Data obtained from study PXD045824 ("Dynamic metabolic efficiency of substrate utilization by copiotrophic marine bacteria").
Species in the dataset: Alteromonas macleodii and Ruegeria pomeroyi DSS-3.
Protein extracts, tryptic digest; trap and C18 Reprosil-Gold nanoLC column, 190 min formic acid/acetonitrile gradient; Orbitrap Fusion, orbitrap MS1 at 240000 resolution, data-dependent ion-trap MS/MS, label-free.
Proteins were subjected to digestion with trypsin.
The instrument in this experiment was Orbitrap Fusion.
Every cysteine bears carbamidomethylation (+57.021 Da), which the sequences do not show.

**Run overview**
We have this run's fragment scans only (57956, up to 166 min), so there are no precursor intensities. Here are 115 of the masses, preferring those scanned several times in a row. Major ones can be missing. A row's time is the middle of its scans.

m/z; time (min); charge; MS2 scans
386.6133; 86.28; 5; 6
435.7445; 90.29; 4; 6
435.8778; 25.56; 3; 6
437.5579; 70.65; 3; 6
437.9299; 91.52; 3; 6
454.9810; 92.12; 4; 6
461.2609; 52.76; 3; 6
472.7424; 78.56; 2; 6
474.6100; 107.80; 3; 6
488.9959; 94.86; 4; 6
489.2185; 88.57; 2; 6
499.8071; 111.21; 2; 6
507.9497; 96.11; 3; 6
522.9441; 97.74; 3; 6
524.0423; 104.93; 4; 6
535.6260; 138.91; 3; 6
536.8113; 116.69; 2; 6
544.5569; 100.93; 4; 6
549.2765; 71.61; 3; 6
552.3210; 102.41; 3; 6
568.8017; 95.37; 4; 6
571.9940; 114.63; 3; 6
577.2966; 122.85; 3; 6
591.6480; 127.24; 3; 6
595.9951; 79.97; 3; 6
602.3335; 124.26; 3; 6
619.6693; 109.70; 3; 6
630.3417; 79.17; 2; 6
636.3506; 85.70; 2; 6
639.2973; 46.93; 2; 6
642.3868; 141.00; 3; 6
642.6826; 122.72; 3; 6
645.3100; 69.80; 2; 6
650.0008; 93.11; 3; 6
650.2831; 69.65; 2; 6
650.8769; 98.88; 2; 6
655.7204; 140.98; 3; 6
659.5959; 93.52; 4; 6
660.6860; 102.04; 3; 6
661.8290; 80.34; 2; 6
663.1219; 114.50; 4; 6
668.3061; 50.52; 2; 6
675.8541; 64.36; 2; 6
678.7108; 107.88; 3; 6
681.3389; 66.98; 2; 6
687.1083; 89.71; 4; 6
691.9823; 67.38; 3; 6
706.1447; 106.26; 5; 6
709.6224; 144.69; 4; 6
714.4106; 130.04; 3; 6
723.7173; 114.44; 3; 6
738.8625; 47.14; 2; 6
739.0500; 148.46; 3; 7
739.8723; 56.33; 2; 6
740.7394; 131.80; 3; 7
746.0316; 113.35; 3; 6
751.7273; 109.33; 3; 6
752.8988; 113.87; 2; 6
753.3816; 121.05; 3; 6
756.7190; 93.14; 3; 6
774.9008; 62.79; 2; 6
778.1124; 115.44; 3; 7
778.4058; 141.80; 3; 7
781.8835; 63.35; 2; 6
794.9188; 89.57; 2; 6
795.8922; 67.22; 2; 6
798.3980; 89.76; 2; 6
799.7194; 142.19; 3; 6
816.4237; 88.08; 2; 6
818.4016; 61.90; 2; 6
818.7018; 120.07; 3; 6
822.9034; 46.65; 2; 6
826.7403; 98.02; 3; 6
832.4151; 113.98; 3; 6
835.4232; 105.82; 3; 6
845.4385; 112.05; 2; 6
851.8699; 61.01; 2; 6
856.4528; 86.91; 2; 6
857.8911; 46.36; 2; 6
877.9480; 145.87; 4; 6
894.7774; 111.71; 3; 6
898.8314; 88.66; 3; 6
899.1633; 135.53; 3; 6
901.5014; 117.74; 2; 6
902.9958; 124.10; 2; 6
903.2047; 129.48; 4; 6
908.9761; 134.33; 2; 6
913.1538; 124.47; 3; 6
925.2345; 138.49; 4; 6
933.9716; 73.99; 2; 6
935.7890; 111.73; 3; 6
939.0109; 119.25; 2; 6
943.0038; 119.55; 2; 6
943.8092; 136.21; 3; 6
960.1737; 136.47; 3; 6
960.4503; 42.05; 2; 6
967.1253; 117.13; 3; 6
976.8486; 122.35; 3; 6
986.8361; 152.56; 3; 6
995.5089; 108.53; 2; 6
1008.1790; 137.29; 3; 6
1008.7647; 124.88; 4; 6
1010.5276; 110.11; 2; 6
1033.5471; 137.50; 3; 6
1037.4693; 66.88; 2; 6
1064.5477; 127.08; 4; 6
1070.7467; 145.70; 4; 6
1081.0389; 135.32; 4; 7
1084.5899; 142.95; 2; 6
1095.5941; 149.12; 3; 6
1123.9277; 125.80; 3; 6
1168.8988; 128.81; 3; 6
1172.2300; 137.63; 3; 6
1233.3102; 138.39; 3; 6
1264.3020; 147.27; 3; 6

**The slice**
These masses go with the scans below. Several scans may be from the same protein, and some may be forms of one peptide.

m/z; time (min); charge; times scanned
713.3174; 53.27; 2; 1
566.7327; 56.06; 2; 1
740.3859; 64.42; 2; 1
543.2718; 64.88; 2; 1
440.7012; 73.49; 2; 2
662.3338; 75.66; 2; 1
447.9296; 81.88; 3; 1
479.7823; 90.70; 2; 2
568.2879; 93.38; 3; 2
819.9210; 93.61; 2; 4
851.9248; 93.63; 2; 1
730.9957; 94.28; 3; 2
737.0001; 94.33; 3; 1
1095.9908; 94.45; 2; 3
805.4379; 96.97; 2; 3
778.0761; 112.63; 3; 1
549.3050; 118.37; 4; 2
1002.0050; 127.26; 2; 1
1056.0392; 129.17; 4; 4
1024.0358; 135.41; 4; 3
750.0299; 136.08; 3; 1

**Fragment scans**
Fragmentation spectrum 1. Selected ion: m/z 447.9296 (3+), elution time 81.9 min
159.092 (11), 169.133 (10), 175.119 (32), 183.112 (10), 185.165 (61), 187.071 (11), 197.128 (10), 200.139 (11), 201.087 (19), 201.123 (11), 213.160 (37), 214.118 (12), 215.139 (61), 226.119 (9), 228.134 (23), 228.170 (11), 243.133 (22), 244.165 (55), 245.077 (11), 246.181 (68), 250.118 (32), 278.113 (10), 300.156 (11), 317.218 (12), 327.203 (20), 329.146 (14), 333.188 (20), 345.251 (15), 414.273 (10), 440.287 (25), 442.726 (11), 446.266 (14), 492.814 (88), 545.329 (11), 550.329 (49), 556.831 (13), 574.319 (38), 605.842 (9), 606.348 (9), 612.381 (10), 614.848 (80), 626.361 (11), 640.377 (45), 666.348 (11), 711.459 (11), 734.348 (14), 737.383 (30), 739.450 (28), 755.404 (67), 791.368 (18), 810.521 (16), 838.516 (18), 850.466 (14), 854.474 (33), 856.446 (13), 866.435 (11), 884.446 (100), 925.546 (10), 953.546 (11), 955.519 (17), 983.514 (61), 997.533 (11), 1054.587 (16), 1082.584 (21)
Proposed sequence: IEDLRAVAEVVK [99%]
Protein: 3-isopropylmalate dehydratase large subunit (leuC, Q5LX06)
Identified fragments: 246.181 = y2, 345.251 = y3, 545.329 = y5, 492.814 = y9(2+), 550.329 = y10(2+), 614.848 = y11(2+), 243.133 = b2, 997.533 = b9, 228.170 = y2-H2O, 605.842 = y11-H2O(2+), 215.139 = a2, 300.156 = int. VAE, 606.348 = y11-H2O(2+) iso1
Likely co-fragmented peptide: IVNYLADEFKK [z=3] - 213.160 = b2, 327.203 = b3, 666.348 = y5, 737.383 = y6, 850.466 = y7

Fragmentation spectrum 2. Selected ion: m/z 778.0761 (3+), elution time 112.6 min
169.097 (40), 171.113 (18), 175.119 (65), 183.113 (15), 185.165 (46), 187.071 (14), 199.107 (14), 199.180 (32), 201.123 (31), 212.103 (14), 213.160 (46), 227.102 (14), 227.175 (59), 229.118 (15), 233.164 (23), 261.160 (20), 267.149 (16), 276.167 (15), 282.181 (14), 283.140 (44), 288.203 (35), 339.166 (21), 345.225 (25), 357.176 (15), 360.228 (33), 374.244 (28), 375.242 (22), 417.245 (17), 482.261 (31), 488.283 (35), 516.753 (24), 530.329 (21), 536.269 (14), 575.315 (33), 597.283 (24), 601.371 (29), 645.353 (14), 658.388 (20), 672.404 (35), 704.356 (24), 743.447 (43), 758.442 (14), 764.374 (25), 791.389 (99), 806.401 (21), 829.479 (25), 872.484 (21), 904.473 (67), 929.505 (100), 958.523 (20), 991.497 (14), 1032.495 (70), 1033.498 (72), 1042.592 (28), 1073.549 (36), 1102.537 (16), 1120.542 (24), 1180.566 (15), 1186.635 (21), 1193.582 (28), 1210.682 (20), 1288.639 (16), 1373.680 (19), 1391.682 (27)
Proposed sequence: EVQPGHLMVEPALGEAAIAELR picked at isotope +2 [99%]
Protein: Gamma-glutamyltranspeptidase, putative (SPO0866, Q5LV36)
Identified fragments: 175.119 = y1, 288.203 = y2, 417.245 = y3, 488.283 = y4, 601.371 = y5, 672.404 = y6, 743.447 = y7, 872.484 = y8, 929.505 = y9, 1042.592 = y10, 1210.682 = y12, 229.118 = b2, 357.176 = b3, 991.497 = b9, 1120.542 = b10, 1288.639 = b12, 339.166 = b3-H2O, 1102.537 = b10-H2O, 201.123 = a2, 282.181 = int. PAL, 283.140 = int. QPG

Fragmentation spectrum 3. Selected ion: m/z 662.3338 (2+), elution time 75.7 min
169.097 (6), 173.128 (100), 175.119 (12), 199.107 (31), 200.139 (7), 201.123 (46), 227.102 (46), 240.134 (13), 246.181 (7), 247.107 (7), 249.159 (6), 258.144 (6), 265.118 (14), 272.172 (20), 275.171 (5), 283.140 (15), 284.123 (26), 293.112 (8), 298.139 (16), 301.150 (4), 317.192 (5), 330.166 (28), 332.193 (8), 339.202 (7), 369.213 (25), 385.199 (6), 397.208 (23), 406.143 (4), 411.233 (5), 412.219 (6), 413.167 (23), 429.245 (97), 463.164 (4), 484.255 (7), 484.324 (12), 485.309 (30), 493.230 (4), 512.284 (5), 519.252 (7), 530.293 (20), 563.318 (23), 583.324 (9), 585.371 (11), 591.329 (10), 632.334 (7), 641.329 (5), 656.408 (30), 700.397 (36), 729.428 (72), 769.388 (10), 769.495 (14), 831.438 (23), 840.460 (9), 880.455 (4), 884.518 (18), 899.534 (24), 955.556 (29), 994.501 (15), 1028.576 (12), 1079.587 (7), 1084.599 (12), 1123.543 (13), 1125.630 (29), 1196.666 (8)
Proposed sequence: SIEYMGLTPGQK [99%]
Protein: 3-isopropylmalate dehydratase large subunit (leuC, Q5LX06)
Identified fragments: 275.171 = y2, 332.193 = y3, 429.245 = y4, 530.293 = y5, 700.397 = y7, 831.438 = y8, 994.501 = y9, 1123.543 = y10, 201.123 = b2, 330.166 = b3, 493.230 = b4, 258.144 = y2-NH3, 411.233 = y4-H2O, 412.219 = y4-NH3, 512.284 = y5-H2O, 173.128 = a2, 283.140 = int. PGQ, 369.213 = int. GLTP
Likely co-fragmented peptide: KAPEGLPFPAAVK [z=2] - 200.139 = b2, 246.181 = y2, 485.309 = y5, 729.428 = y7, 840.460 = b8, 899.534 = y9, 1028.576 = y10, 1079.587 = b11, 1125.630 = y11, 1196.666 = y12

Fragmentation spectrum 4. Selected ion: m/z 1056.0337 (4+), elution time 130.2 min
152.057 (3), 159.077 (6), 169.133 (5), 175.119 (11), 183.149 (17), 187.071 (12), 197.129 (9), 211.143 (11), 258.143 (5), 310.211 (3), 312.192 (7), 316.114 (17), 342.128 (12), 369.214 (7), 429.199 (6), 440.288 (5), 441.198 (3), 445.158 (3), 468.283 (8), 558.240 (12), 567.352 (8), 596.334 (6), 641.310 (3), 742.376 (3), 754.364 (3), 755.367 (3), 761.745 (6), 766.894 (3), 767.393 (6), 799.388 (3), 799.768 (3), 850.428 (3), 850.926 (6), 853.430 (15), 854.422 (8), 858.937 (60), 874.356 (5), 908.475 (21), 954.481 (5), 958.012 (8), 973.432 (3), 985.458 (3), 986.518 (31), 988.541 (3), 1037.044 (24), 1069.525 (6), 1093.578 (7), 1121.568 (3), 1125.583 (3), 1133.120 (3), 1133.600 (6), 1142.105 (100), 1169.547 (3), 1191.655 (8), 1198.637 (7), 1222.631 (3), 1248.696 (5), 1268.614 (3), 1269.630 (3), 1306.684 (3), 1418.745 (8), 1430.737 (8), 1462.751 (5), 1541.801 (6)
Proposed sequence: GEEIEPVVTWGTSPEDVLPITGVVPSPEDFTGGKVEAARR [99%]
Protein: 3-isopropylmalate dehydratase large subunit (leuC, Q5LX06)
Identified fragments: 175.119 = y1, 1191.655 = y11, 596.334 = y11(2+), 1306.684 = y12, 766.894 = y14(2+), 858.937 = y16(2+), 908.475 = y17(2+), 958.012 = y18(2+), 986.518 = y19(2+), 1037.044 = y20(2+), 1093.578 = y21(2+), 1142.105 = y22(2+), 761.745 = y22(3+), 1198.637 = y23(2+), 1418.745 = y27(2+), 187.071 = b2, 316.114 = b3, 429.199 = b4, 558.240 = b5, 754.364 = b7, 853.430 = b8, 954.481 = b9, 850.428 = y16-NH3(2+), 1133.600 = y22-NH3(2+), 159.077 = a2, 169.133 = int. PV-CO, 183.149 = int. LP-CO, 197.129 = int. PV, 211.143 = int. LP, 258.143 = int. TGV, 310.211 = int. VLP, 312.192 = int. PIT, 342.128 = int. PED, 369.214 = int. PITG, 441.198 = int. PEDV, 468.283 = int. PITGV, 567.352 = int. PITGVV, 850.926 = y16-NH3(2+) iso1

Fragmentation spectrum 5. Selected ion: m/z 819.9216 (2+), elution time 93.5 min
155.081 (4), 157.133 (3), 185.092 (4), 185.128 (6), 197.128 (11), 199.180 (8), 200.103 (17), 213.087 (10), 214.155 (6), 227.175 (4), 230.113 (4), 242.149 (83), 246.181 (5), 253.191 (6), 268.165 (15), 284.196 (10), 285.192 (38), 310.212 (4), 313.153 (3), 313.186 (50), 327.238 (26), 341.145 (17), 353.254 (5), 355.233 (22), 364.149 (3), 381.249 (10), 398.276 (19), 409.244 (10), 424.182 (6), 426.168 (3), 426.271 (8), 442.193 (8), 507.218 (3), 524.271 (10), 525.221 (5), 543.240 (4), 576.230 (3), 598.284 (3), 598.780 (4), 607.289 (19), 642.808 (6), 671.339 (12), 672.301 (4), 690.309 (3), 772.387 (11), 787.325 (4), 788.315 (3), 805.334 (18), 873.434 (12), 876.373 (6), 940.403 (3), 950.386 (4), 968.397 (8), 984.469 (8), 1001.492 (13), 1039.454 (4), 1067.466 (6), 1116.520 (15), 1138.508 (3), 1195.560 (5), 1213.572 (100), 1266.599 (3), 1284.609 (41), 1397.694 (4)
Proposed sequence: AGLIAPDQTTFDYVK [99%]
Protein: 3-isopropylmalate dehydratase large subunit (leuC, Q5LX06)
Identified fragments: 246.181 = y2, 409.244 = y3, 524.271 = y4, 671.339 = y5, 772.387 = y6, 873.434 = y7, 1001.492 = y8, 1116.520 = y9, 1213.572 = y10, 607.289 = y10(2+), 1284.609 = y11, 642.808 = y11(2+), 1397.694 = y12, 242.149 = b3, 355.233 = b4, 426.271 = b5, 984.469 = y8-NH3, 1195.560 = y10-H2O, 598.284 = y10-H2O(2+), 598.780 = y10-NH3(2+), 1266.599 = y11-H2O, 214.155 = a3, 327.238 = a4, 398.276 = a5, 157.133 = int. IA-CO, 185.092 = int. PD-CO, 185.128 = int. IA, 199.180 = int. LI-CO, 213.087 = int. PD, 227.175 = int. LI, 230.113 = int. QT, 284.196 = int. GLI, 341.145 = int. PDQ, 364.149 = int. TFD, 426.168 = int. FDY, 442.193 = int. PDQT, 543.240 = int. PDQTT, 690.309 = int. PDQTTF

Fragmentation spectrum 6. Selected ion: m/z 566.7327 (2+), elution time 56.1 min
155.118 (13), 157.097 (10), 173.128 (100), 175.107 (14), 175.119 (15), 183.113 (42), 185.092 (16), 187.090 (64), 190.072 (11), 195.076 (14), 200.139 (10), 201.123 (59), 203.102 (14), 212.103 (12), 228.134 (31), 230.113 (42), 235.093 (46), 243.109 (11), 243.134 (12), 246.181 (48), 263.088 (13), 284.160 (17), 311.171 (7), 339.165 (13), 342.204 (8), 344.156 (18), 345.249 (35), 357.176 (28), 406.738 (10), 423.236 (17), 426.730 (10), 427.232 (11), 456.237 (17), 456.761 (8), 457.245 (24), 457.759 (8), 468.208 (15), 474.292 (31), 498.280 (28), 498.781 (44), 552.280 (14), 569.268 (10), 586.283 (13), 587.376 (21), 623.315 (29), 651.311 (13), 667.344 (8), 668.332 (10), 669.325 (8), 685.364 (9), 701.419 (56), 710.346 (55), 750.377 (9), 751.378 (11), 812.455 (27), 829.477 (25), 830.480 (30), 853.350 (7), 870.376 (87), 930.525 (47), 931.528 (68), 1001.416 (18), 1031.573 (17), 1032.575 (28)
Proposed sequence: MMCSAETFR [99%]
Protein: Histone deacetylase family protein (SPO3195, Q5LNK8)
Identified fragments: 175.119 = y1, 423.236 = y3, 552.280 = y4, 623.315 = y5, 710.346 = y6, 870.376 = y7, 1001.416 = y8, 263.088 = b2, 853.350 = y7-NH3, 235.093 = a2
Likely co-fragmented peptide: VTTQNLEVVK [z=2] - 201.123 = b2, 246.181 = y2, 345.249 = y3, 474.292 = y4, 587.376 = y5, 701.419 = y6, 829.477 = y7, 930.525 = y8, 1031.573 = y9

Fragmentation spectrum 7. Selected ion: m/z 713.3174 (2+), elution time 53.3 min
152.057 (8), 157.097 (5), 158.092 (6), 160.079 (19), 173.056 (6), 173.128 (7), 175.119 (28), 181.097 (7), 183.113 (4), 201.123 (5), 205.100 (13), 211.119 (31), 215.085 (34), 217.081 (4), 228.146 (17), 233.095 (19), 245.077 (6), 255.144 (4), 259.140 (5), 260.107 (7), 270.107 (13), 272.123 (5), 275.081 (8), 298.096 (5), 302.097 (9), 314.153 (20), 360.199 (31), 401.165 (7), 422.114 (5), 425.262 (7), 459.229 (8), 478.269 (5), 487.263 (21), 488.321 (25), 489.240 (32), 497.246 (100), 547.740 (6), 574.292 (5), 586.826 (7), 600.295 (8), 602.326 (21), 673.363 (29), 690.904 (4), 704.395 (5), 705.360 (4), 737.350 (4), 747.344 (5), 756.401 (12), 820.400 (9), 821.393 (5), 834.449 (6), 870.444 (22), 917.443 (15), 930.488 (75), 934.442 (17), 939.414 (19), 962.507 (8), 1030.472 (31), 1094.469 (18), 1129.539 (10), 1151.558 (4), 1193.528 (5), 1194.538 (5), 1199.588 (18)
Proposed sequence: MTVCNM(+15.99)AIEGGAR [99%]
Protein: 3-isopropylmalate dehydratase large subunit (leuC, Q5LX06)
Identified fragments: 175.119 = y1, 360.199 = y4, 489.240 = y5, 602.326 = y6, 673.363 = y7, 820.400 = y8, 934.442 = y9, 1094.469 = y10, 547.740 = y10(2+), 233.095 = b2, 158.092 = y1-NH3, 756.401 = y8-CH4SO, 870.444 = y9-CH4SO, 1030.472 = y10-CH4SO, 1129.539 = y11-CH4SO, 215.085 = b2-H2O, 314.153 = b3-H2O, 205.100 = a2, 422.114 = int. CNM(+15.99)
Likely co-fragmented peptide: ARPGDPETDVLTR [z=2] - 228.146 = b2, 488.321 = y4, 497.246 = b5, 704.395 = y6, 930.488 = y8, 939.414 = b9, 1199.588 = y11

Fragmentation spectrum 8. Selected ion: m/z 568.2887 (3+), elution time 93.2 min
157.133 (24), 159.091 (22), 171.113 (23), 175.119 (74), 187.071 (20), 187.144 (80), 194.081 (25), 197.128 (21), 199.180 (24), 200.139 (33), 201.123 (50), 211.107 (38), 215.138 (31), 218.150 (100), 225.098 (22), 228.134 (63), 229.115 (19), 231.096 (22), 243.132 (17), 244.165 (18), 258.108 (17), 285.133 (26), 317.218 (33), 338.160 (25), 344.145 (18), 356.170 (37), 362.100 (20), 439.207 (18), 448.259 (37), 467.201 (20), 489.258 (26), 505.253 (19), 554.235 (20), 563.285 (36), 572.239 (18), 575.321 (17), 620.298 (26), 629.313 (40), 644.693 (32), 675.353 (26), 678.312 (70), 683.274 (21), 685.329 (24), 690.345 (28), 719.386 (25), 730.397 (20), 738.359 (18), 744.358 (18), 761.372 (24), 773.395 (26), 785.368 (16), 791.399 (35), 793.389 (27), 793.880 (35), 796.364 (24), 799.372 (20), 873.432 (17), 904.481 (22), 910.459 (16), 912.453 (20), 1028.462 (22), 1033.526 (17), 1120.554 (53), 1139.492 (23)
Proposed sequence: VQAFHSELIDDMVAK [99%]
Protein: Histone deacetylase family protein (SPO3195, Q5LNK8)
Identified fragments: 218.150 = y2, 317.218 = y3, 448.259 = y4, 563.285 = y5, 678.312 = y6, 791.399 = y7, 904.481 = y8, 1033.526 = y9, 1120.554 = y10, 629.313 = y11(2+), 738.359 = y13(2+), 228.134 = b2, 799.372 = b7, 912.453 = b8, 201.123 = y2-NH3, 793.389 = y14-H2O(2+), 793.880 = y14-NH3(2+), 211.107 = b2-NH3, 200.139 = a2, 171.113 = int. VA, 215.138 = int. EL-CO, 225.098 = int. HS, 243.132 = int. EL, 285.133 = int. FH, 344.145 = int. IDD, 356.170 = int. AFH, 362.100 = int. DDM

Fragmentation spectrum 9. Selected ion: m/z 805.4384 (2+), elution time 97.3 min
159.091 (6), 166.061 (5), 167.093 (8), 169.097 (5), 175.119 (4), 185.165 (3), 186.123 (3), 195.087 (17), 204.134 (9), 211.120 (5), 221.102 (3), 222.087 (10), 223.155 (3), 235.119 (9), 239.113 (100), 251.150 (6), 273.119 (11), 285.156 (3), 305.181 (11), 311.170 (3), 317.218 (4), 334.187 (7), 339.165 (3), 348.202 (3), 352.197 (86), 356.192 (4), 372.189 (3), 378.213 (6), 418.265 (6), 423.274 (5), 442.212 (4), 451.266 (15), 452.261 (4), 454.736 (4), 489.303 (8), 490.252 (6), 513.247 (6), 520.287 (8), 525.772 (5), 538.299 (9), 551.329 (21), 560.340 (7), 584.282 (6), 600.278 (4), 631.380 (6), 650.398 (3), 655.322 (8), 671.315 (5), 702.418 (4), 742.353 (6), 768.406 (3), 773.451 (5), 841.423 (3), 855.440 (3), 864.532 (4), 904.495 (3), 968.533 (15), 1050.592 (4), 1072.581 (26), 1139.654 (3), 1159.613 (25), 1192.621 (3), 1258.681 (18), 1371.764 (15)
Proposed sequence: THLVSPAMAAAAALTGK [99%]
Protein: 3-isopropylmalate dehydratase large subunit (leuC, Q5LX06)
Identified fragments: 204.134 = y2, 305.181 = y3, 418.265 = y4, 489.303 = y5, 560.340 = y6, 631.380 = y7, 702.418 = y8, 773.451 = y9, 904.495 = y10, 1072.581 = y12, 1159.613 = y13, 1258.681 = y14, 1371.764 = y15, 239.113 = b2, 352.197 = b3, 451.266 = b4, 538.299 = b5, 454.736 = b9(2+), 490.252 = b10(2+), 525.772 = b11(2+), 1192.621 = b13, 186.123 = y2-H2O, 221.102 = b2-H2O, 334.187 = b3-H2O, 520.287 = b5-H2O, 211.120 = a2, 423.274 = a4, 169.097 = int. PA, 223.155 = int. HL-CO, 251.150 = int. HL, 285.156 = int. AAAA, 442.212 = int. PAMAA, 513.247 = int. PAMAAA

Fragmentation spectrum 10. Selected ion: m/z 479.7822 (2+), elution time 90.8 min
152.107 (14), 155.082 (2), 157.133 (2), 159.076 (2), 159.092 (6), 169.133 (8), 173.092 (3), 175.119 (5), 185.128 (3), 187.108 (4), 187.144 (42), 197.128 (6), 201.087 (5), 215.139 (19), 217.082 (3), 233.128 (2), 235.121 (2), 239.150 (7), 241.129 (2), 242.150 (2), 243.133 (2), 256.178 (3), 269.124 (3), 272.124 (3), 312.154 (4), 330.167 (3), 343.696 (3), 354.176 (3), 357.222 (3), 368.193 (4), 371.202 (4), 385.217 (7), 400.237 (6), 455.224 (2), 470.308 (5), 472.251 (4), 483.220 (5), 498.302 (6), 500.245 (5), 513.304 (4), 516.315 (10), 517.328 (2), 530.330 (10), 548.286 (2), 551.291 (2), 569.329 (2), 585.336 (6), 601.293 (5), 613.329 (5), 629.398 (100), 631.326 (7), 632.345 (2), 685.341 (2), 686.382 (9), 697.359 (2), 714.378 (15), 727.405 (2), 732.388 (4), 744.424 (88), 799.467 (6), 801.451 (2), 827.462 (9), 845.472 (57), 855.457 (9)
Proposed sequence: LTDVRELI [99%]
Protein: 3-isopropylmalate dehydratase large subunit (leuC, Q5LX06)
Identified fragments: 530.330 = y4, 629.398 = y5, 744.424 = y6, 845.472 = y7, 215.139 = b2, 330.167 = b3, 585.336 = b5, 714.378 = b6, 827.462 = b7, 513.304 = y4-NH3, 727.405 = y6-NH3, 197.128 = b2-H2O, 312.154 = b3-H2O, 187.144 = a2, 686.382 = a6, 799.467 = a7, 217.082 = int. TD, 243.133 = int. EL, 256.178 = int. VR, 371.202 = int. DVR, 385.217 = int. VRE, 472.251 = int. TDVR, 498.302 = int. VREL, 500.245 = int. DVRE

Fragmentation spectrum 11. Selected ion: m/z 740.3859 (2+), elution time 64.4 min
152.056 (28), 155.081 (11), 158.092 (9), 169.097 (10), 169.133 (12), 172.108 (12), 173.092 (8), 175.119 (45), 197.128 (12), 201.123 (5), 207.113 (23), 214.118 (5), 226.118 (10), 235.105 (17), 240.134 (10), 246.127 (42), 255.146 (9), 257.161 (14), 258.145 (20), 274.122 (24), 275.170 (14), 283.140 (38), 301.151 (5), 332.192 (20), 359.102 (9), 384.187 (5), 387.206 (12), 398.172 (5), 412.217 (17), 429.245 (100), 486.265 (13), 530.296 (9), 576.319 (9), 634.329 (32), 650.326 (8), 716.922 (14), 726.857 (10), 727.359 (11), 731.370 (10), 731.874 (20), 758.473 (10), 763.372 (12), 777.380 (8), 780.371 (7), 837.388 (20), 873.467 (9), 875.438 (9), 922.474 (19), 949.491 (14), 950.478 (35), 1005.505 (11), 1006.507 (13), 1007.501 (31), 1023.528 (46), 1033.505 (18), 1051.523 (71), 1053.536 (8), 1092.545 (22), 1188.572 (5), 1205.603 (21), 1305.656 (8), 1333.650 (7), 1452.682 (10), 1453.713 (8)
Against scan 3, this peptide measures about 156.10 Da heavier. Shared peaks include that scan's y2, y3, y4 and y5. Shifted by that mass: scan 3's b3 to 486.265 (b4 here).
Proposed sequence: RSIEYMGLTPGQK [99%]
Protein: 3-isopropylmalate dehydratase large subunit (leuC, Q5LX06)
Identified fragments: 275.170 = y2, 332.192 = y3, 429.245 = y4, 530.296 = y5, 486.265 = b4, 780.371 = b6, 837.388 = b7, 950.478 = b8, 1051.523 = b9, 1205.603 = b11, 1333.650 = b12, 257.161 = y2-H2O, 258.145 = y2-NH3, 412.217 = y4-NH3, 1305.656 = y12-H2O, 1033.505 = b9-H2O, 1188.572 = b11-NH3, 922.474 = a8, 1023.528 = a9, 731.370 = parent-H2O(2+), 731.874 = parent-NH3(2+), 283.140 = int. PGQ, 384.187 = int. TPGQ
Likely co-fragmented peptide: CLLSNKEPFSQR [z=2] - 175.119 = y1, 274.122 = b2, 387.206 = b3, 634.329 = y5, 763.372 = y6, 1005.505 = y8, 1092.545 = y9

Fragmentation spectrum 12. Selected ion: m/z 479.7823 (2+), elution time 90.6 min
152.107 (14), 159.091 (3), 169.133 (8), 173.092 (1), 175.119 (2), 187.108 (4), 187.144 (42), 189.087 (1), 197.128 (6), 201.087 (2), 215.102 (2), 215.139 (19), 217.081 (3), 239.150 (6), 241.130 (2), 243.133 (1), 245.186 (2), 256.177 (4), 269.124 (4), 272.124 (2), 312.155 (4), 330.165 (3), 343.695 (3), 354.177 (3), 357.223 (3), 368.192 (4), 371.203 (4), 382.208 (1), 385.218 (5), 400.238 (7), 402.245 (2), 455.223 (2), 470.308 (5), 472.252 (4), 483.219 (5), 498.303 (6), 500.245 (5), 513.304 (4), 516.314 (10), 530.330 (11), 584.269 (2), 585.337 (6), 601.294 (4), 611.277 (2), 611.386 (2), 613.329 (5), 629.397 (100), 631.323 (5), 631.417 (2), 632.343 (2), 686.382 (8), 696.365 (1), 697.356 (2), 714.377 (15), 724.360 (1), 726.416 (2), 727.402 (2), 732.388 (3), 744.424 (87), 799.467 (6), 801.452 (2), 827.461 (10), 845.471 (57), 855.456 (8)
The same precursor as scan 10 and at about the same time. The peaks in common include that scan's b3, b5, b6, b7, y4, y5, y6 and y7.
Proposed sequence: LTDVRELI [99%]
Protein: 3-isopropylmalate dehydratase large subunit (leuC, Q5LX06)
Identified fragments: 245.186 = y2, 530.330 = y4, 629.397 = y5, 744.424 = y6, 845.471 = y7, 215.139 = b2, 330.165 = b3, 585.337 = b5, 714.377 = b6, 827.461 = b7, 513.304 = y4-NH3, 611.386 = y5-H2O, 726.416 = y6-H2O, 727.402 = y6-NH3, 197.128 = b2-H2O, 312.155 = b3-H2O, 696.365 = b6-H2O, 697.356 = b6-NH3, 187.144 = a2, 686.382 = a6, 799.467 = a7, 187.108 = int. DV-CO, 189.087 = int. TD-CO, 215.102 = int. DV, 217.081 = int. TD, 243.133 = int. EL, 256.177 = int. VR, 371.203 = int. DVR, 385.218 = int. VRE, 472.252 = int. TDVR, 498.303 = int. VREL, 500.245 = int. DVRE

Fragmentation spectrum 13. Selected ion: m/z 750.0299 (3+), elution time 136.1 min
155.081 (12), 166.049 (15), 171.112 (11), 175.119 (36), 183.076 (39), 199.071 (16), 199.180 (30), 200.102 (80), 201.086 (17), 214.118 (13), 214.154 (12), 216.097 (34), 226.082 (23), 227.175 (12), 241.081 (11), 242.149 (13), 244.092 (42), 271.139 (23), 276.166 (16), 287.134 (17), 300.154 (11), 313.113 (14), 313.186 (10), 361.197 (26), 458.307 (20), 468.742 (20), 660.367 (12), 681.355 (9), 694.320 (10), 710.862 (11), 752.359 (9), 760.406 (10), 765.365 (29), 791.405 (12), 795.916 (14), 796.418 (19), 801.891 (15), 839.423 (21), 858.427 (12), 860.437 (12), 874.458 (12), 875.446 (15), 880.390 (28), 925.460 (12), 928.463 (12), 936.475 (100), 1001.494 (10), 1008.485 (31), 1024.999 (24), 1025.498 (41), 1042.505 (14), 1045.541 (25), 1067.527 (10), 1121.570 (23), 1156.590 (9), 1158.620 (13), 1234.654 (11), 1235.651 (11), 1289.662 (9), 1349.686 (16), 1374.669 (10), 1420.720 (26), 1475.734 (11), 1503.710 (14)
Proposed sequence: AQAEEEGIADILKDAGFEWR [90%]
Protein: 3-isopropylmalate dehydratase large subunit (leuC, Q5LX06)
Identified fragments: 175.119 = y1, 361.197 = y2, 765.365 = y6, 880.390 = y7, 1008.485 = y8, 1121.570 = y9, 1234.654 = y10, 1349.686 = y11, 1420.720 = y12, 710.862 = y12(2+), 795.916 = y14(2+), 860.437 = y15(2+), 1024.999 = y18(2+), 200.102 = b2, 271.139 = b3, 183.076 = b2-NH3, 242.149 = int. GIA, 300.154 = int. EGI, 796.418 = y14(2+) iso1, 1025.498 = y18(2+) iso1, 1235.651 = y10 iso1
Likely co-fragmented peptide: NESAQLVESMLNHMSDALVR [z=3] - 244.092 = b2, 458.307 = y4, 660.367 = y6, 791.405 = y7, 928.463 = y8, 1042.505 = y9

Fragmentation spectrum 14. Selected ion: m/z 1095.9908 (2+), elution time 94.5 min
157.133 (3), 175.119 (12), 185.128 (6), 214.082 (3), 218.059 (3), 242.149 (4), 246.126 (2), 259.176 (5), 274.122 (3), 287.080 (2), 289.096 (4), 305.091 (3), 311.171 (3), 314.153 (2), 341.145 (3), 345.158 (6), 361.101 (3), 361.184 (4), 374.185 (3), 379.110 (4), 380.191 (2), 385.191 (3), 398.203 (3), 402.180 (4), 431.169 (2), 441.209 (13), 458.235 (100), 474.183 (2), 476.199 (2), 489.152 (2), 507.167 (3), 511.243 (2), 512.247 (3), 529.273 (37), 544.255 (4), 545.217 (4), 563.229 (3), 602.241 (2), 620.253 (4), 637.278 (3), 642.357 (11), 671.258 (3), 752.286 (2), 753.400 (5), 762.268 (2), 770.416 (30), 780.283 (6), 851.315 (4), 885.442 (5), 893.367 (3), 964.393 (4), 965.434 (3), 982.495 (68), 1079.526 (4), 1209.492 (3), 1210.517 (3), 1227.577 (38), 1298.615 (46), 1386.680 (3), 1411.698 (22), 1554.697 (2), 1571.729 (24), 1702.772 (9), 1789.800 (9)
Proposed sequence: LAGCSMCLAMNPDQLAPGER [99%]
Protein: 3-isopropylmalate dehydratase large subunit (leuC, Q5LX06)
Identified fragments: 175.119 = y1, 361.184 = y3, 458.235 = y4, 529.273 = y5, 642.357 = y6, 770.416 = y7, 885.442 = y8, 982.495 = y9, 1227.577 = y11, 1298.615 = y12, 1411.698 = y13, 1571.729 = y14, 1702.772 = y15, 1789.800 = y16, 185.128 = b2, 242.149 = b3, 402.180 = b4, 620.253 = b6, 780.283 = b7, 893.367 = b8, 1209.492 = b11, 441.209 = y4-NH3, 512.247 = y5-NH3, 1554.697 = y14-NH3, 602.241 = b6-H2O, 762.268 = b7-H2O, 157.133 = a2, 374.185 = a4, 752.286 = a7, 218.059 = int. GC, 246.126 = int. CL-CO, 274.122 = int. CL, 287.080 = int. GCS-H2O, 289.096 = int. AGC, 305.091 = int. GCS, 341.145 = int. PDQ, 345.158 = int. CLA, 361.101 = int. CSM-H2O, 379.110 = int. CSM, 476.199 = int. MCLA

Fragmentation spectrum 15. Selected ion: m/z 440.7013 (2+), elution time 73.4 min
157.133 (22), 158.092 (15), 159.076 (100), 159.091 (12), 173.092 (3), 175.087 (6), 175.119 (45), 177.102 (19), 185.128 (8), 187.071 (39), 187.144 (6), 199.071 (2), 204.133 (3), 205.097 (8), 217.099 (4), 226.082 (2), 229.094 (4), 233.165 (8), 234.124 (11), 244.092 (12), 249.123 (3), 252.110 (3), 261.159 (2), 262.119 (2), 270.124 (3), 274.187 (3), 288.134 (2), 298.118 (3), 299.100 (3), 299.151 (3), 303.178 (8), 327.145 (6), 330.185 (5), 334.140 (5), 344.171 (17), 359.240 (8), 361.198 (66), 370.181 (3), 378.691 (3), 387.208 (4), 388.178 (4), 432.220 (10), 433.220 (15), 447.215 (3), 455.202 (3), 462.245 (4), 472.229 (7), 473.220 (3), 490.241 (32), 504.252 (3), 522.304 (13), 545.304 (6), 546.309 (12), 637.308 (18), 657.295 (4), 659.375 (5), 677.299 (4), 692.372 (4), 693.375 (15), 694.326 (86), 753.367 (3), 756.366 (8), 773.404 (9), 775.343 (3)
Proposed sequence: DAGFEWR [99%]
Protein: 3-isopropylmalate dehydratase large subunit (leuC, Q5LX06)
Identified fragments: 175.119 = y1, 361.198 = y2, 490.241 = y3, 637.308 = y4, 694.326 = y5, 187.071 = b2, 244.092 = b3, 158.092 = y1-NH3, 344.171 = y2-NH3, 472.229 = y3-H2O, 677.299 = y5-NH3, 226.082 = b3-H2O, 159.076 = a2, 177.102 = int. GF-CO, 205.097 = int. GF, 334.140 = int. GFE, 159.091 = imm W

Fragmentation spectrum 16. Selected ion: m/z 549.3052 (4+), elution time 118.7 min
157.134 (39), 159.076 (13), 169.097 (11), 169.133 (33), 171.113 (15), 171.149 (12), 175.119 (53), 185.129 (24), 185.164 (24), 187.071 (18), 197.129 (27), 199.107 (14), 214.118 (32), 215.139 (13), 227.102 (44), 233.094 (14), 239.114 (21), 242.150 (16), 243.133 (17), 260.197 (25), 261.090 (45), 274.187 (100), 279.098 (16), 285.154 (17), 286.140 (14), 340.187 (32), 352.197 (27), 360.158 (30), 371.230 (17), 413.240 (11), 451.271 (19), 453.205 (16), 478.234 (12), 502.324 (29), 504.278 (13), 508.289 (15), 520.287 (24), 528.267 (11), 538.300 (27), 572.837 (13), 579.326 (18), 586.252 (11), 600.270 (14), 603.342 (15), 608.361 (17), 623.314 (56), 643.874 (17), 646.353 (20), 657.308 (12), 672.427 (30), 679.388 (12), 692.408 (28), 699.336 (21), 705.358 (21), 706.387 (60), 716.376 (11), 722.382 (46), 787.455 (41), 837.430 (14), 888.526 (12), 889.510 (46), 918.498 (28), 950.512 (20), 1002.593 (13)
Against scan 9, the neutral mass is about 584.33 Da heavier. The peaks in common include scan 9's b2, b3, b4 and b5. Shifted by that mass: scan 9's y3 to 889.510 (y8 here), y4 to 1002.593 (y9 here).
Proposed sequence: THLVSPAMAAAAALTGKLTDVR [99%]
Protein: 3-isopropylmalate dehydratase large subunit (leuC, Q5LX06)
Identified fragments: 175.119 = y1, 274.187 = y2, 603.342 = y5, 889.510 = y8, 1002.593 = y9, 572.837 = y11(2+), 608.361 = y12(2+), 643.874 = y13(2+), 679.388 = y14(2+), 239.114 = b2, 352.197 = b3, 451.271 = b4, 538.300 = b5, 706.387 = b7, 837.430 = b8, 520.287 = b5-H2O, 214.118 = int. AAA, 285.154 = int. AAAA
Likely co-fragmented peptide: MEVPEIYDGIIEIK [z=3] - 260.197 = y2, 261.090 = b2, 360.158 = b3, 502.324 = y4, 586.252 = b5, 672.427 = y6, 699.336 = b6, 787.455 = y7, 950.512 = y8

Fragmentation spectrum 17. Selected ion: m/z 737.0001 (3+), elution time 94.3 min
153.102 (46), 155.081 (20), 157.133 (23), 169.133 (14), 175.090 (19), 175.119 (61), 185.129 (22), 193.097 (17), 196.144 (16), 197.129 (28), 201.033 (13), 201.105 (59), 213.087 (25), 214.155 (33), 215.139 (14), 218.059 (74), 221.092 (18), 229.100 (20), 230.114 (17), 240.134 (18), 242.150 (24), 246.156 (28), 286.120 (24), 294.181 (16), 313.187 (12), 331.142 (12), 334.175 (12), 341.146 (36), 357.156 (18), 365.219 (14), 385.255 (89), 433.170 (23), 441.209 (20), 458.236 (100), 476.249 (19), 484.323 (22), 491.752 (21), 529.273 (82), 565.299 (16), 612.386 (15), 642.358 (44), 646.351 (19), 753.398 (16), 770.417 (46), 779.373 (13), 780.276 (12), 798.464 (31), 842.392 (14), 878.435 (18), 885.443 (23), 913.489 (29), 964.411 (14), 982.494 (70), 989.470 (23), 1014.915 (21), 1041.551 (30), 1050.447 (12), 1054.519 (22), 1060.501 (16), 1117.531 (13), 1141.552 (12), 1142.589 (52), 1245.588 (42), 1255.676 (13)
Proposed sequence: LAGCSMCLAM(+15.99)NPDQLAPGER picked at isotope +2 [95%]
Protein: 3-isopropylmalate dehydratase large subunit (leuC, Q5LX06)
Identified fragments: 175.119 = y1, 458.236 = y4, 529.273 = y5, 642.358 = y6, 770.417 = y7, 885.443 = y8, 982.494 = y9, 491.752 = y9(2+), 185.129 = b2, 242.150 = b3, 964.411 = b9, 441.209 = y4-NH3, 157.133 = a2, 214.155 = a3, 313.187 = int. QLA, 341.146 = int. PDQ

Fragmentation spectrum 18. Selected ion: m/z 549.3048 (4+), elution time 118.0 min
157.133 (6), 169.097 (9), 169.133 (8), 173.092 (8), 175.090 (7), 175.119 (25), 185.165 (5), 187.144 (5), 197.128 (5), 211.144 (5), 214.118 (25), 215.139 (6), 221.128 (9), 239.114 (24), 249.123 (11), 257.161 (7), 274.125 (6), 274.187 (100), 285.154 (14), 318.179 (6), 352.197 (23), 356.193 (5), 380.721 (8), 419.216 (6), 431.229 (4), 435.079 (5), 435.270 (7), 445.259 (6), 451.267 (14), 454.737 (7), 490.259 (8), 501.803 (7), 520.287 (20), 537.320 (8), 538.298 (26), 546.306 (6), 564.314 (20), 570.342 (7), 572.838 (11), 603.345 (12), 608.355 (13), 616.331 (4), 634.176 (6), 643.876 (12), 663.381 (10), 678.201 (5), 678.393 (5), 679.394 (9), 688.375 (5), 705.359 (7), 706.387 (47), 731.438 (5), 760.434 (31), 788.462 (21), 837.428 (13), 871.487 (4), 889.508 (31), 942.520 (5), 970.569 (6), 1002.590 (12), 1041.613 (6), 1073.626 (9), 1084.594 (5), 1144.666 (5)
Same precursor as scan 16. Recurring here: scan 16's y2, y5, y8, y9, y11(2+), y12(2+), y13(2+) and y14(2+).
Proposed sequence: THLVSPAMAAAAALTGKLTDVR [99%]
Protein: 3-isopropylmalate dehydratase large subunit (leuC, Q5LX06)
Identified fragments: 175.119 = y1, 274.187 = y2, 490.259 = y4, 603.345 = y5, 731.438 = y6, 788.462 = y7, 889.508 = y8, 445.259 = y8(2+), 1002.590 = y9, 501.803 = y9(2+), 1073.626 = y10, 537.320 = y10(2+), 1144.666 = y11, 572.838 = y11(2+), 608.355 = y12(2+), 643.876 = y13(2+), 679.394 = y14(2+), 239.114 = b2, 352.197 = b3, 451.267 = b4, 538.298 = b5, 318.179 = b6(2+), 706.387 = b7, 837.428 = b8, 419.216 = b8(2+), 454.737 = b9(2+), 257.161 = y2-NH3, 520.287 = b5-H2O, 688.375 = b7-H2O, 678.393 = a7, 169.097 = int. PA, 187.144 = int. LT-CO, 197.128 = int. LT-H2O, 214.118 = int. AAA, 215.139 = int. LT, 285.154 = int. AAAA

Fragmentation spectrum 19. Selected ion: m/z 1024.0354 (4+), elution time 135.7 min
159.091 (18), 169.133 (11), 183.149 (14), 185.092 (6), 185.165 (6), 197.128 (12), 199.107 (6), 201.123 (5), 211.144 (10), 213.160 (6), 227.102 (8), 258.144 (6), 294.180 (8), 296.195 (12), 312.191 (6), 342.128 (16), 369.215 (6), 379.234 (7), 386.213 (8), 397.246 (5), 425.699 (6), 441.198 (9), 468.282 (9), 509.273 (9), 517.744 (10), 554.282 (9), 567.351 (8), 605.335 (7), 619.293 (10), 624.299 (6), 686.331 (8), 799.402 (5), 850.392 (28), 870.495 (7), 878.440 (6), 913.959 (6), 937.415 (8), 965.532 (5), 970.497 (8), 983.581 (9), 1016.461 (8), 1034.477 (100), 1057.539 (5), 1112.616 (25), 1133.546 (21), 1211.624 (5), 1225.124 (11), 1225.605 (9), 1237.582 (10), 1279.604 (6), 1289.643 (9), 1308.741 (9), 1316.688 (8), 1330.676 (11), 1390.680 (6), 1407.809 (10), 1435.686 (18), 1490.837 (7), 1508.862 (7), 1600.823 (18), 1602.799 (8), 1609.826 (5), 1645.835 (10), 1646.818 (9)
Proposed sequence: IVTLKGEEIEPVVTWGTSPEDVLPITGVVPSPEDFTGGK [90%]
Protein: 3-isopropylmalate dehydratase large subunit (leuC, Q5LX06)
Identified fragments: 509.273 = y5, 624.299 = y6, 850.392 = y8, 425.699 = y8(2+), 937.415 = y9, 1034.477 = y10, 517.744 = y10(2+), 1133.546 = y11, 1289.643 = y13, 1390.680 = y14, 1600.823 = y16, 213.160 = b2, 870.495 = b8, 983.581 = b9, 1112.616 = b10, 605.335 = b11(2+), 1308.741 = b12, 1407.809 = b13, 1508.862 = b14, 1016.461 = y10-H2O, 296.195 = b3-H2O, 1490.837 = b14-H2O, 185.165 = a2, 169.133 = int. PV-CO, 183.149 = int. LP-CO, 185.092 = int. SP, 197.128 = int. PV, 199.107 = int. EP-CO, 201.123 = int. VT, 211.144 = int. LP, 227.102 = int. EP, 258.144 = int. TGV, 294.180 = int. PIT-H2O, 312.191 = int. PIT, 342.128 = int. PED, 369.215 = int. PITG, 397.246 = int. PVVT, 441.198 = int. PEDV, 468.282 = int. PITGV, 554.282 = int. PEDVL, 567.351 = int. PITGVV, 159.091 = imm W

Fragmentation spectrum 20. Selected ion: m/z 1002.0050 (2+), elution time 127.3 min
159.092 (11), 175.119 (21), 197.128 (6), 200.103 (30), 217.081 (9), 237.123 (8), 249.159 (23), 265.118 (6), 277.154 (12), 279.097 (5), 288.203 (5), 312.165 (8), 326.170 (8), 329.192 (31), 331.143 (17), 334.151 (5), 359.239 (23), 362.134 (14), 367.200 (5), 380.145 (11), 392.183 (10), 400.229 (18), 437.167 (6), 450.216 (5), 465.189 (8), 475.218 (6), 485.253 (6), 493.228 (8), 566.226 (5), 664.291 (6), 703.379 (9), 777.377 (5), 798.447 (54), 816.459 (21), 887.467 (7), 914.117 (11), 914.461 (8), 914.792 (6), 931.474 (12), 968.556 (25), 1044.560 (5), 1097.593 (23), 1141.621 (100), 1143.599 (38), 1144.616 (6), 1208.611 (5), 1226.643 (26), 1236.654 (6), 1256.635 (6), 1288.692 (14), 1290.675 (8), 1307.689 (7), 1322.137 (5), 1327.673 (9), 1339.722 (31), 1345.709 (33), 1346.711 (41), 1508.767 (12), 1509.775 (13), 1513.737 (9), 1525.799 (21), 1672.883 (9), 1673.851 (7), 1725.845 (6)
Proposed sequence: AQMFWLEEGLPTSLAPGR [99%]
Protein: Gamma-glutamyltranspeptidase, putative (SPO0866, Q5LV36)
Identified fragments: 175.119 = y1, 329.192 = y3, 400.229 = y4, 798.447 = y8, 968.556 = y10, 1097.593 = y11, 1226.643 = y12, 1339.722 = y13, 1525.799 = y14, 200.103 = b2, 331.143 = b3, 664.291 = b5, 777.377 = b6, 312.165 = y3-NH3, 1508.767 = y14-NH3, 159.092 = imm W, 1509.775 = y14-NH3 iso1
Likely co-fragmented peptide: LYDTYGFPLDLTQDALR [z=2] - 277.154 = b2, 288.203 = y2, 359.239 = y3, 392.183 = b3, 493.228 = b4, 816.459 = y7, 1141.621 = y10, 1288.692 = y11, 1345.709 = y12

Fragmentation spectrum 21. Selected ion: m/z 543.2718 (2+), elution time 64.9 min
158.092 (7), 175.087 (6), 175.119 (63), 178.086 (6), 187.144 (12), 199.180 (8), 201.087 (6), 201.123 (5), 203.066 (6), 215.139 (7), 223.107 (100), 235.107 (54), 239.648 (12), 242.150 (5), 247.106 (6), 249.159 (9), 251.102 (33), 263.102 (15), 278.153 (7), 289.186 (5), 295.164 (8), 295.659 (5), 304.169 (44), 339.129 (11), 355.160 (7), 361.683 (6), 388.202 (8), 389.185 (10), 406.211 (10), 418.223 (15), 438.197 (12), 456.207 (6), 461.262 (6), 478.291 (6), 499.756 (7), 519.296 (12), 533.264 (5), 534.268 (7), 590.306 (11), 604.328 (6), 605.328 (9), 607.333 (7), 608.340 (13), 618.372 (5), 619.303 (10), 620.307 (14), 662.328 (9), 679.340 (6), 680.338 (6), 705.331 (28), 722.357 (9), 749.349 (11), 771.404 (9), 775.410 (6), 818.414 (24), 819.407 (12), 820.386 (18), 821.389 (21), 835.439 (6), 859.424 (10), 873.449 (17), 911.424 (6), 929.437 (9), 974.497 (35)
Proposed sequence: SYIDEFRR [99%]
Protein: Histone deacetylase family protein (SPO3195, Q5LNK8)
Identified fragments: 175.119 = y1, 478.291 = y3, 607.333 = y4, 304.169 = y4(2+), 722.357 = y5, 361.683 = y5(2+), 835.439 = y6, 418.223 = y6(2+), 499.756 = y7(2+), 251.102 = b2, 911.424 = b7, 158.092 = y1-NH3, 461.262 = y3-NH3, 590.306 = y4-NH3, 295.164 = y4-H2O(2+), 295.659 = y4-NH3(2+), 705.331 = y5-NH3, 818.414 = y6-NH3, 223.107 = a2, 534.268 = parent-H2O(2+)

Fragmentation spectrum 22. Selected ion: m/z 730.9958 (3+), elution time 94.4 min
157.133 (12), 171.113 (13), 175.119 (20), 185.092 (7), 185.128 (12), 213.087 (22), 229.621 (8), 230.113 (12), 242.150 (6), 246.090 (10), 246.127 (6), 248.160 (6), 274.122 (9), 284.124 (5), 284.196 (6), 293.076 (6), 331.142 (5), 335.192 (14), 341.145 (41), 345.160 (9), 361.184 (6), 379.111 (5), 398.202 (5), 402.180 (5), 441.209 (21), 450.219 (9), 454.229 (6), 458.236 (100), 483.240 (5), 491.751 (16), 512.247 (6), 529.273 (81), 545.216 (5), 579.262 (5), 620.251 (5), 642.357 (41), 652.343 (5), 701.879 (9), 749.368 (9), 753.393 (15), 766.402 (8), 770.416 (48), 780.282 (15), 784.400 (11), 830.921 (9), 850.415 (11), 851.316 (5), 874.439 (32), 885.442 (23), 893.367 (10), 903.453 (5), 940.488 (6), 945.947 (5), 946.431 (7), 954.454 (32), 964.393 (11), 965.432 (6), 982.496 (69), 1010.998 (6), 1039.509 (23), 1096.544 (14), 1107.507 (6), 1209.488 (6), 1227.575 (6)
Same neutral mass as scan 14, in a different charge state and at about the same time. Shared peaks include that scan's y3, y4, y5, y6, y7, y8, y9 and y11.
Proposed sequence: LAGCSMCLAMNPDQLAPGER [99%]
Protein: 3-isopropylmalate dehydratase large subunit (leuC, Q5LX06)
Identified fragments: 175.119 = y1, 361.184 = y3, 458.236 = y4, 229.621 = y4(2+), 529.273 = y5, 642.357 = y6, 770.416 = y7, 885.442 = y8, 982.496 = y9, 491.751 = y9(2+), 1096.544 = y10, 1227.575 = y11, 185.128 = b2, 242.150 = b3, 402.180 = b4, 620.251 = b6, 780.282 = b7, 893.367 = b8, 1209.488 = b11, 441.209 = y4-NH3, 512.247 = y5-NH3, 753.393 = y7-NH3, 483.240 = y9-NH3(2+), 157.133 = a2, 185.092 = int. PD-CO, 213.087 = int. PD, 246.090 = int. MN, 246.127 = int. CL-CO, 274.122 = int. CL, 284.124 = int. PGE, 341.145 = int. PDQ, 345.160 = int. CLA, 379.111 = int. CSM, 454.229 = int. PDQL
Likely co-fragmented peptide: LGLCSEEVRSPLTGLEDSTK [z=3] - 171.113 = b2, 248.160 = y2, 284.196 = b3, 335.192 = y3, 450.219 = y4, 579.262 = y5, 749.368 = y7, 850.415 = y8

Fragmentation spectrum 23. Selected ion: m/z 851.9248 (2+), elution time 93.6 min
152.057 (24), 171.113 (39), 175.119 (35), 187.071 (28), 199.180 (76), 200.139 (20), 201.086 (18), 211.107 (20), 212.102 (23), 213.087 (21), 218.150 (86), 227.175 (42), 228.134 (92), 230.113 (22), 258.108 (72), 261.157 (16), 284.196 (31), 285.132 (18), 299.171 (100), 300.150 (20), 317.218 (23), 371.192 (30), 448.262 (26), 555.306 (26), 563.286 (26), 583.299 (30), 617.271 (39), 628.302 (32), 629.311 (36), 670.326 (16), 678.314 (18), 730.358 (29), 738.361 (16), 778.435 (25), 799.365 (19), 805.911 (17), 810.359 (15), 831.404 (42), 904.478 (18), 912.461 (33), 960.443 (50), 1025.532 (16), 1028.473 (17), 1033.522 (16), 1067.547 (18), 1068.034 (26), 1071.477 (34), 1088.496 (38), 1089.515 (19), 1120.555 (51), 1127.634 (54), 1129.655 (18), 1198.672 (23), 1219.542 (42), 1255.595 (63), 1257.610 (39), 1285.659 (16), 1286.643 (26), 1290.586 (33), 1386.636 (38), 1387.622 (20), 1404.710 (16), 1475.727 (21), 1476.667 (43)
Same neutral mass as scan 8, in a different charge state and at about the same time. Shared peaks include scan 8's y4, y5, y6, y8, y9, y10, y11(2+) and y13(2+).
Proposed sequence: VQAFHSELIDDMVAK [99%]
Protein: Histone deacetylase family protein (SPO3195, Q5LNK8)
Identified fragments: 218.150 = y2, 317.218 = y3, 448.262 = y4, 563.286 = y5, 678.314 = y6, 904.478 = y8, 1033.522 = y9, 1120.555 = y10, 1257.610 = y11, 629.311 = y11(2+), 1475.727 = y13, 738.361 = y13(2+), 228.134 = b2, 299.171 = b3, 583.299 = b5, 670.326 = b6, 799.365 = b7, 912.461 = b8, 1025.532 = b9, 1255.595 = b11, 628.302 = b11(2+), 1386.636 = b12, 211.107 = b2-NH3, 200.139 = a2, 555.306 = a5, 171.113 = int. VA, 199.180 = int. LI-CO, 227.175 = int. LI, 285.132 = int. FH

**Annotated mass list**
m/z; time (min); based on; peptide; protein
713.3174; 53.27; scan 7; MTVCNM(+15.99)AIEGGAR; leuC
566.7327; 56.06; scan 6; MMCSAETFR; Histone deacetylase family protein (Q5LNK8)
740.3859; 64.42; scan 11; RSIEYMGLTPGQK; leuC
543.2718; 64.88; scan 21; SYIDEFRR; Histone deacetylase family protein (Q5LNK8)
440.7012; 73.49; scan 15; DAGFEWR; leuC
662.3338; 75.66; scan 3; SIEYMGLTPGQK; leuC
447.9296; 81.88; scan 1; IEDLRAVAEVVK; leuC
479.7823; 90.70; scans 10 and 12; LTDVRELI; leuC
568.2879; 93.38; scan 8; VQAFHSELIDDMVAK; Histone deacetylase family protein (Q5LNK8)
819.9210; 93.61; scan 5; AGLIAPDQTTFDYVK; leuC
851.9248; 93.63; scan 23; VQAFHSELIDDMVAK; Histone deacetylase family protein (Q5LNK8)
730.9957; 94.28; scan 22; LAGCSMCLAMNPDQLAPGER; leuC
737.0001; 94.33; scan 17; LAGCSMCLAM(+15.99)NPDQLAPGER picked at isotope +2; leuC
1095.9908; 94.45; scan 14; LAGCSMCLAMNPDQLAPGER; leuC
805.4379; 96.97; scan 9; THLVSPAMAAAAALTGK; leuC
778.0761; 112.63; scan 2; EVQPGHLMVEPALGEAAIAELR picked at isotope +2; Gamma-glutamyltranspeptidase, putative (Q5LV36)
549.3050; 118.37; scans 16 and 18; THLVSPAMAAAAALTGKLTDVR; leuC
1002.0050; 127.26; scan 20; AQMFWLEEGLPTSLAPGR; Gamma-glutamyltranspeptidase, putative (Q5LV36)
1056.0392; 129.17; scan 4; GEEIEPVVTWGTSPEDVLPITGVVPSPEDFTGGKVEAARR; leuC
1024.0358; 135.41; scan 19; IVTLKGEEIEPVVTWGTSPEDVLPITGVVPSPEDFTGGK; leuC
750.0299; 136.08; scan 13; AQAEEEGIADILKDAGFEWR; leuC

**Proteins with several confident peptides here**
- Scans 1, 3, 4, 5, 7, 9, 10, 11, 12, 13, 14, 15, 16, 17, 18, 19 and 22: 13 peptides of 3-isopropylmalate dehydratase large subunit (leuC, Q5LX06). These scans cover residues 220-247, 279-335, 354-365, 386-425 and 444-468 of its 468 residues.
- Scans 2 and 20: 2 peptides of Gamma-glutamyltranspeptidase, putative (SPO0866, Q5LV36). These scans cover residues 445-462 and 531-552 of its 596 residues.
- Scans 6, 8, 21 and 23: 3 peptides of Histone deacetylase family protein (SPO3195, Q5LNK8). These scans cover residues 81-88, 278-286 and 348-362 of its 364 residues.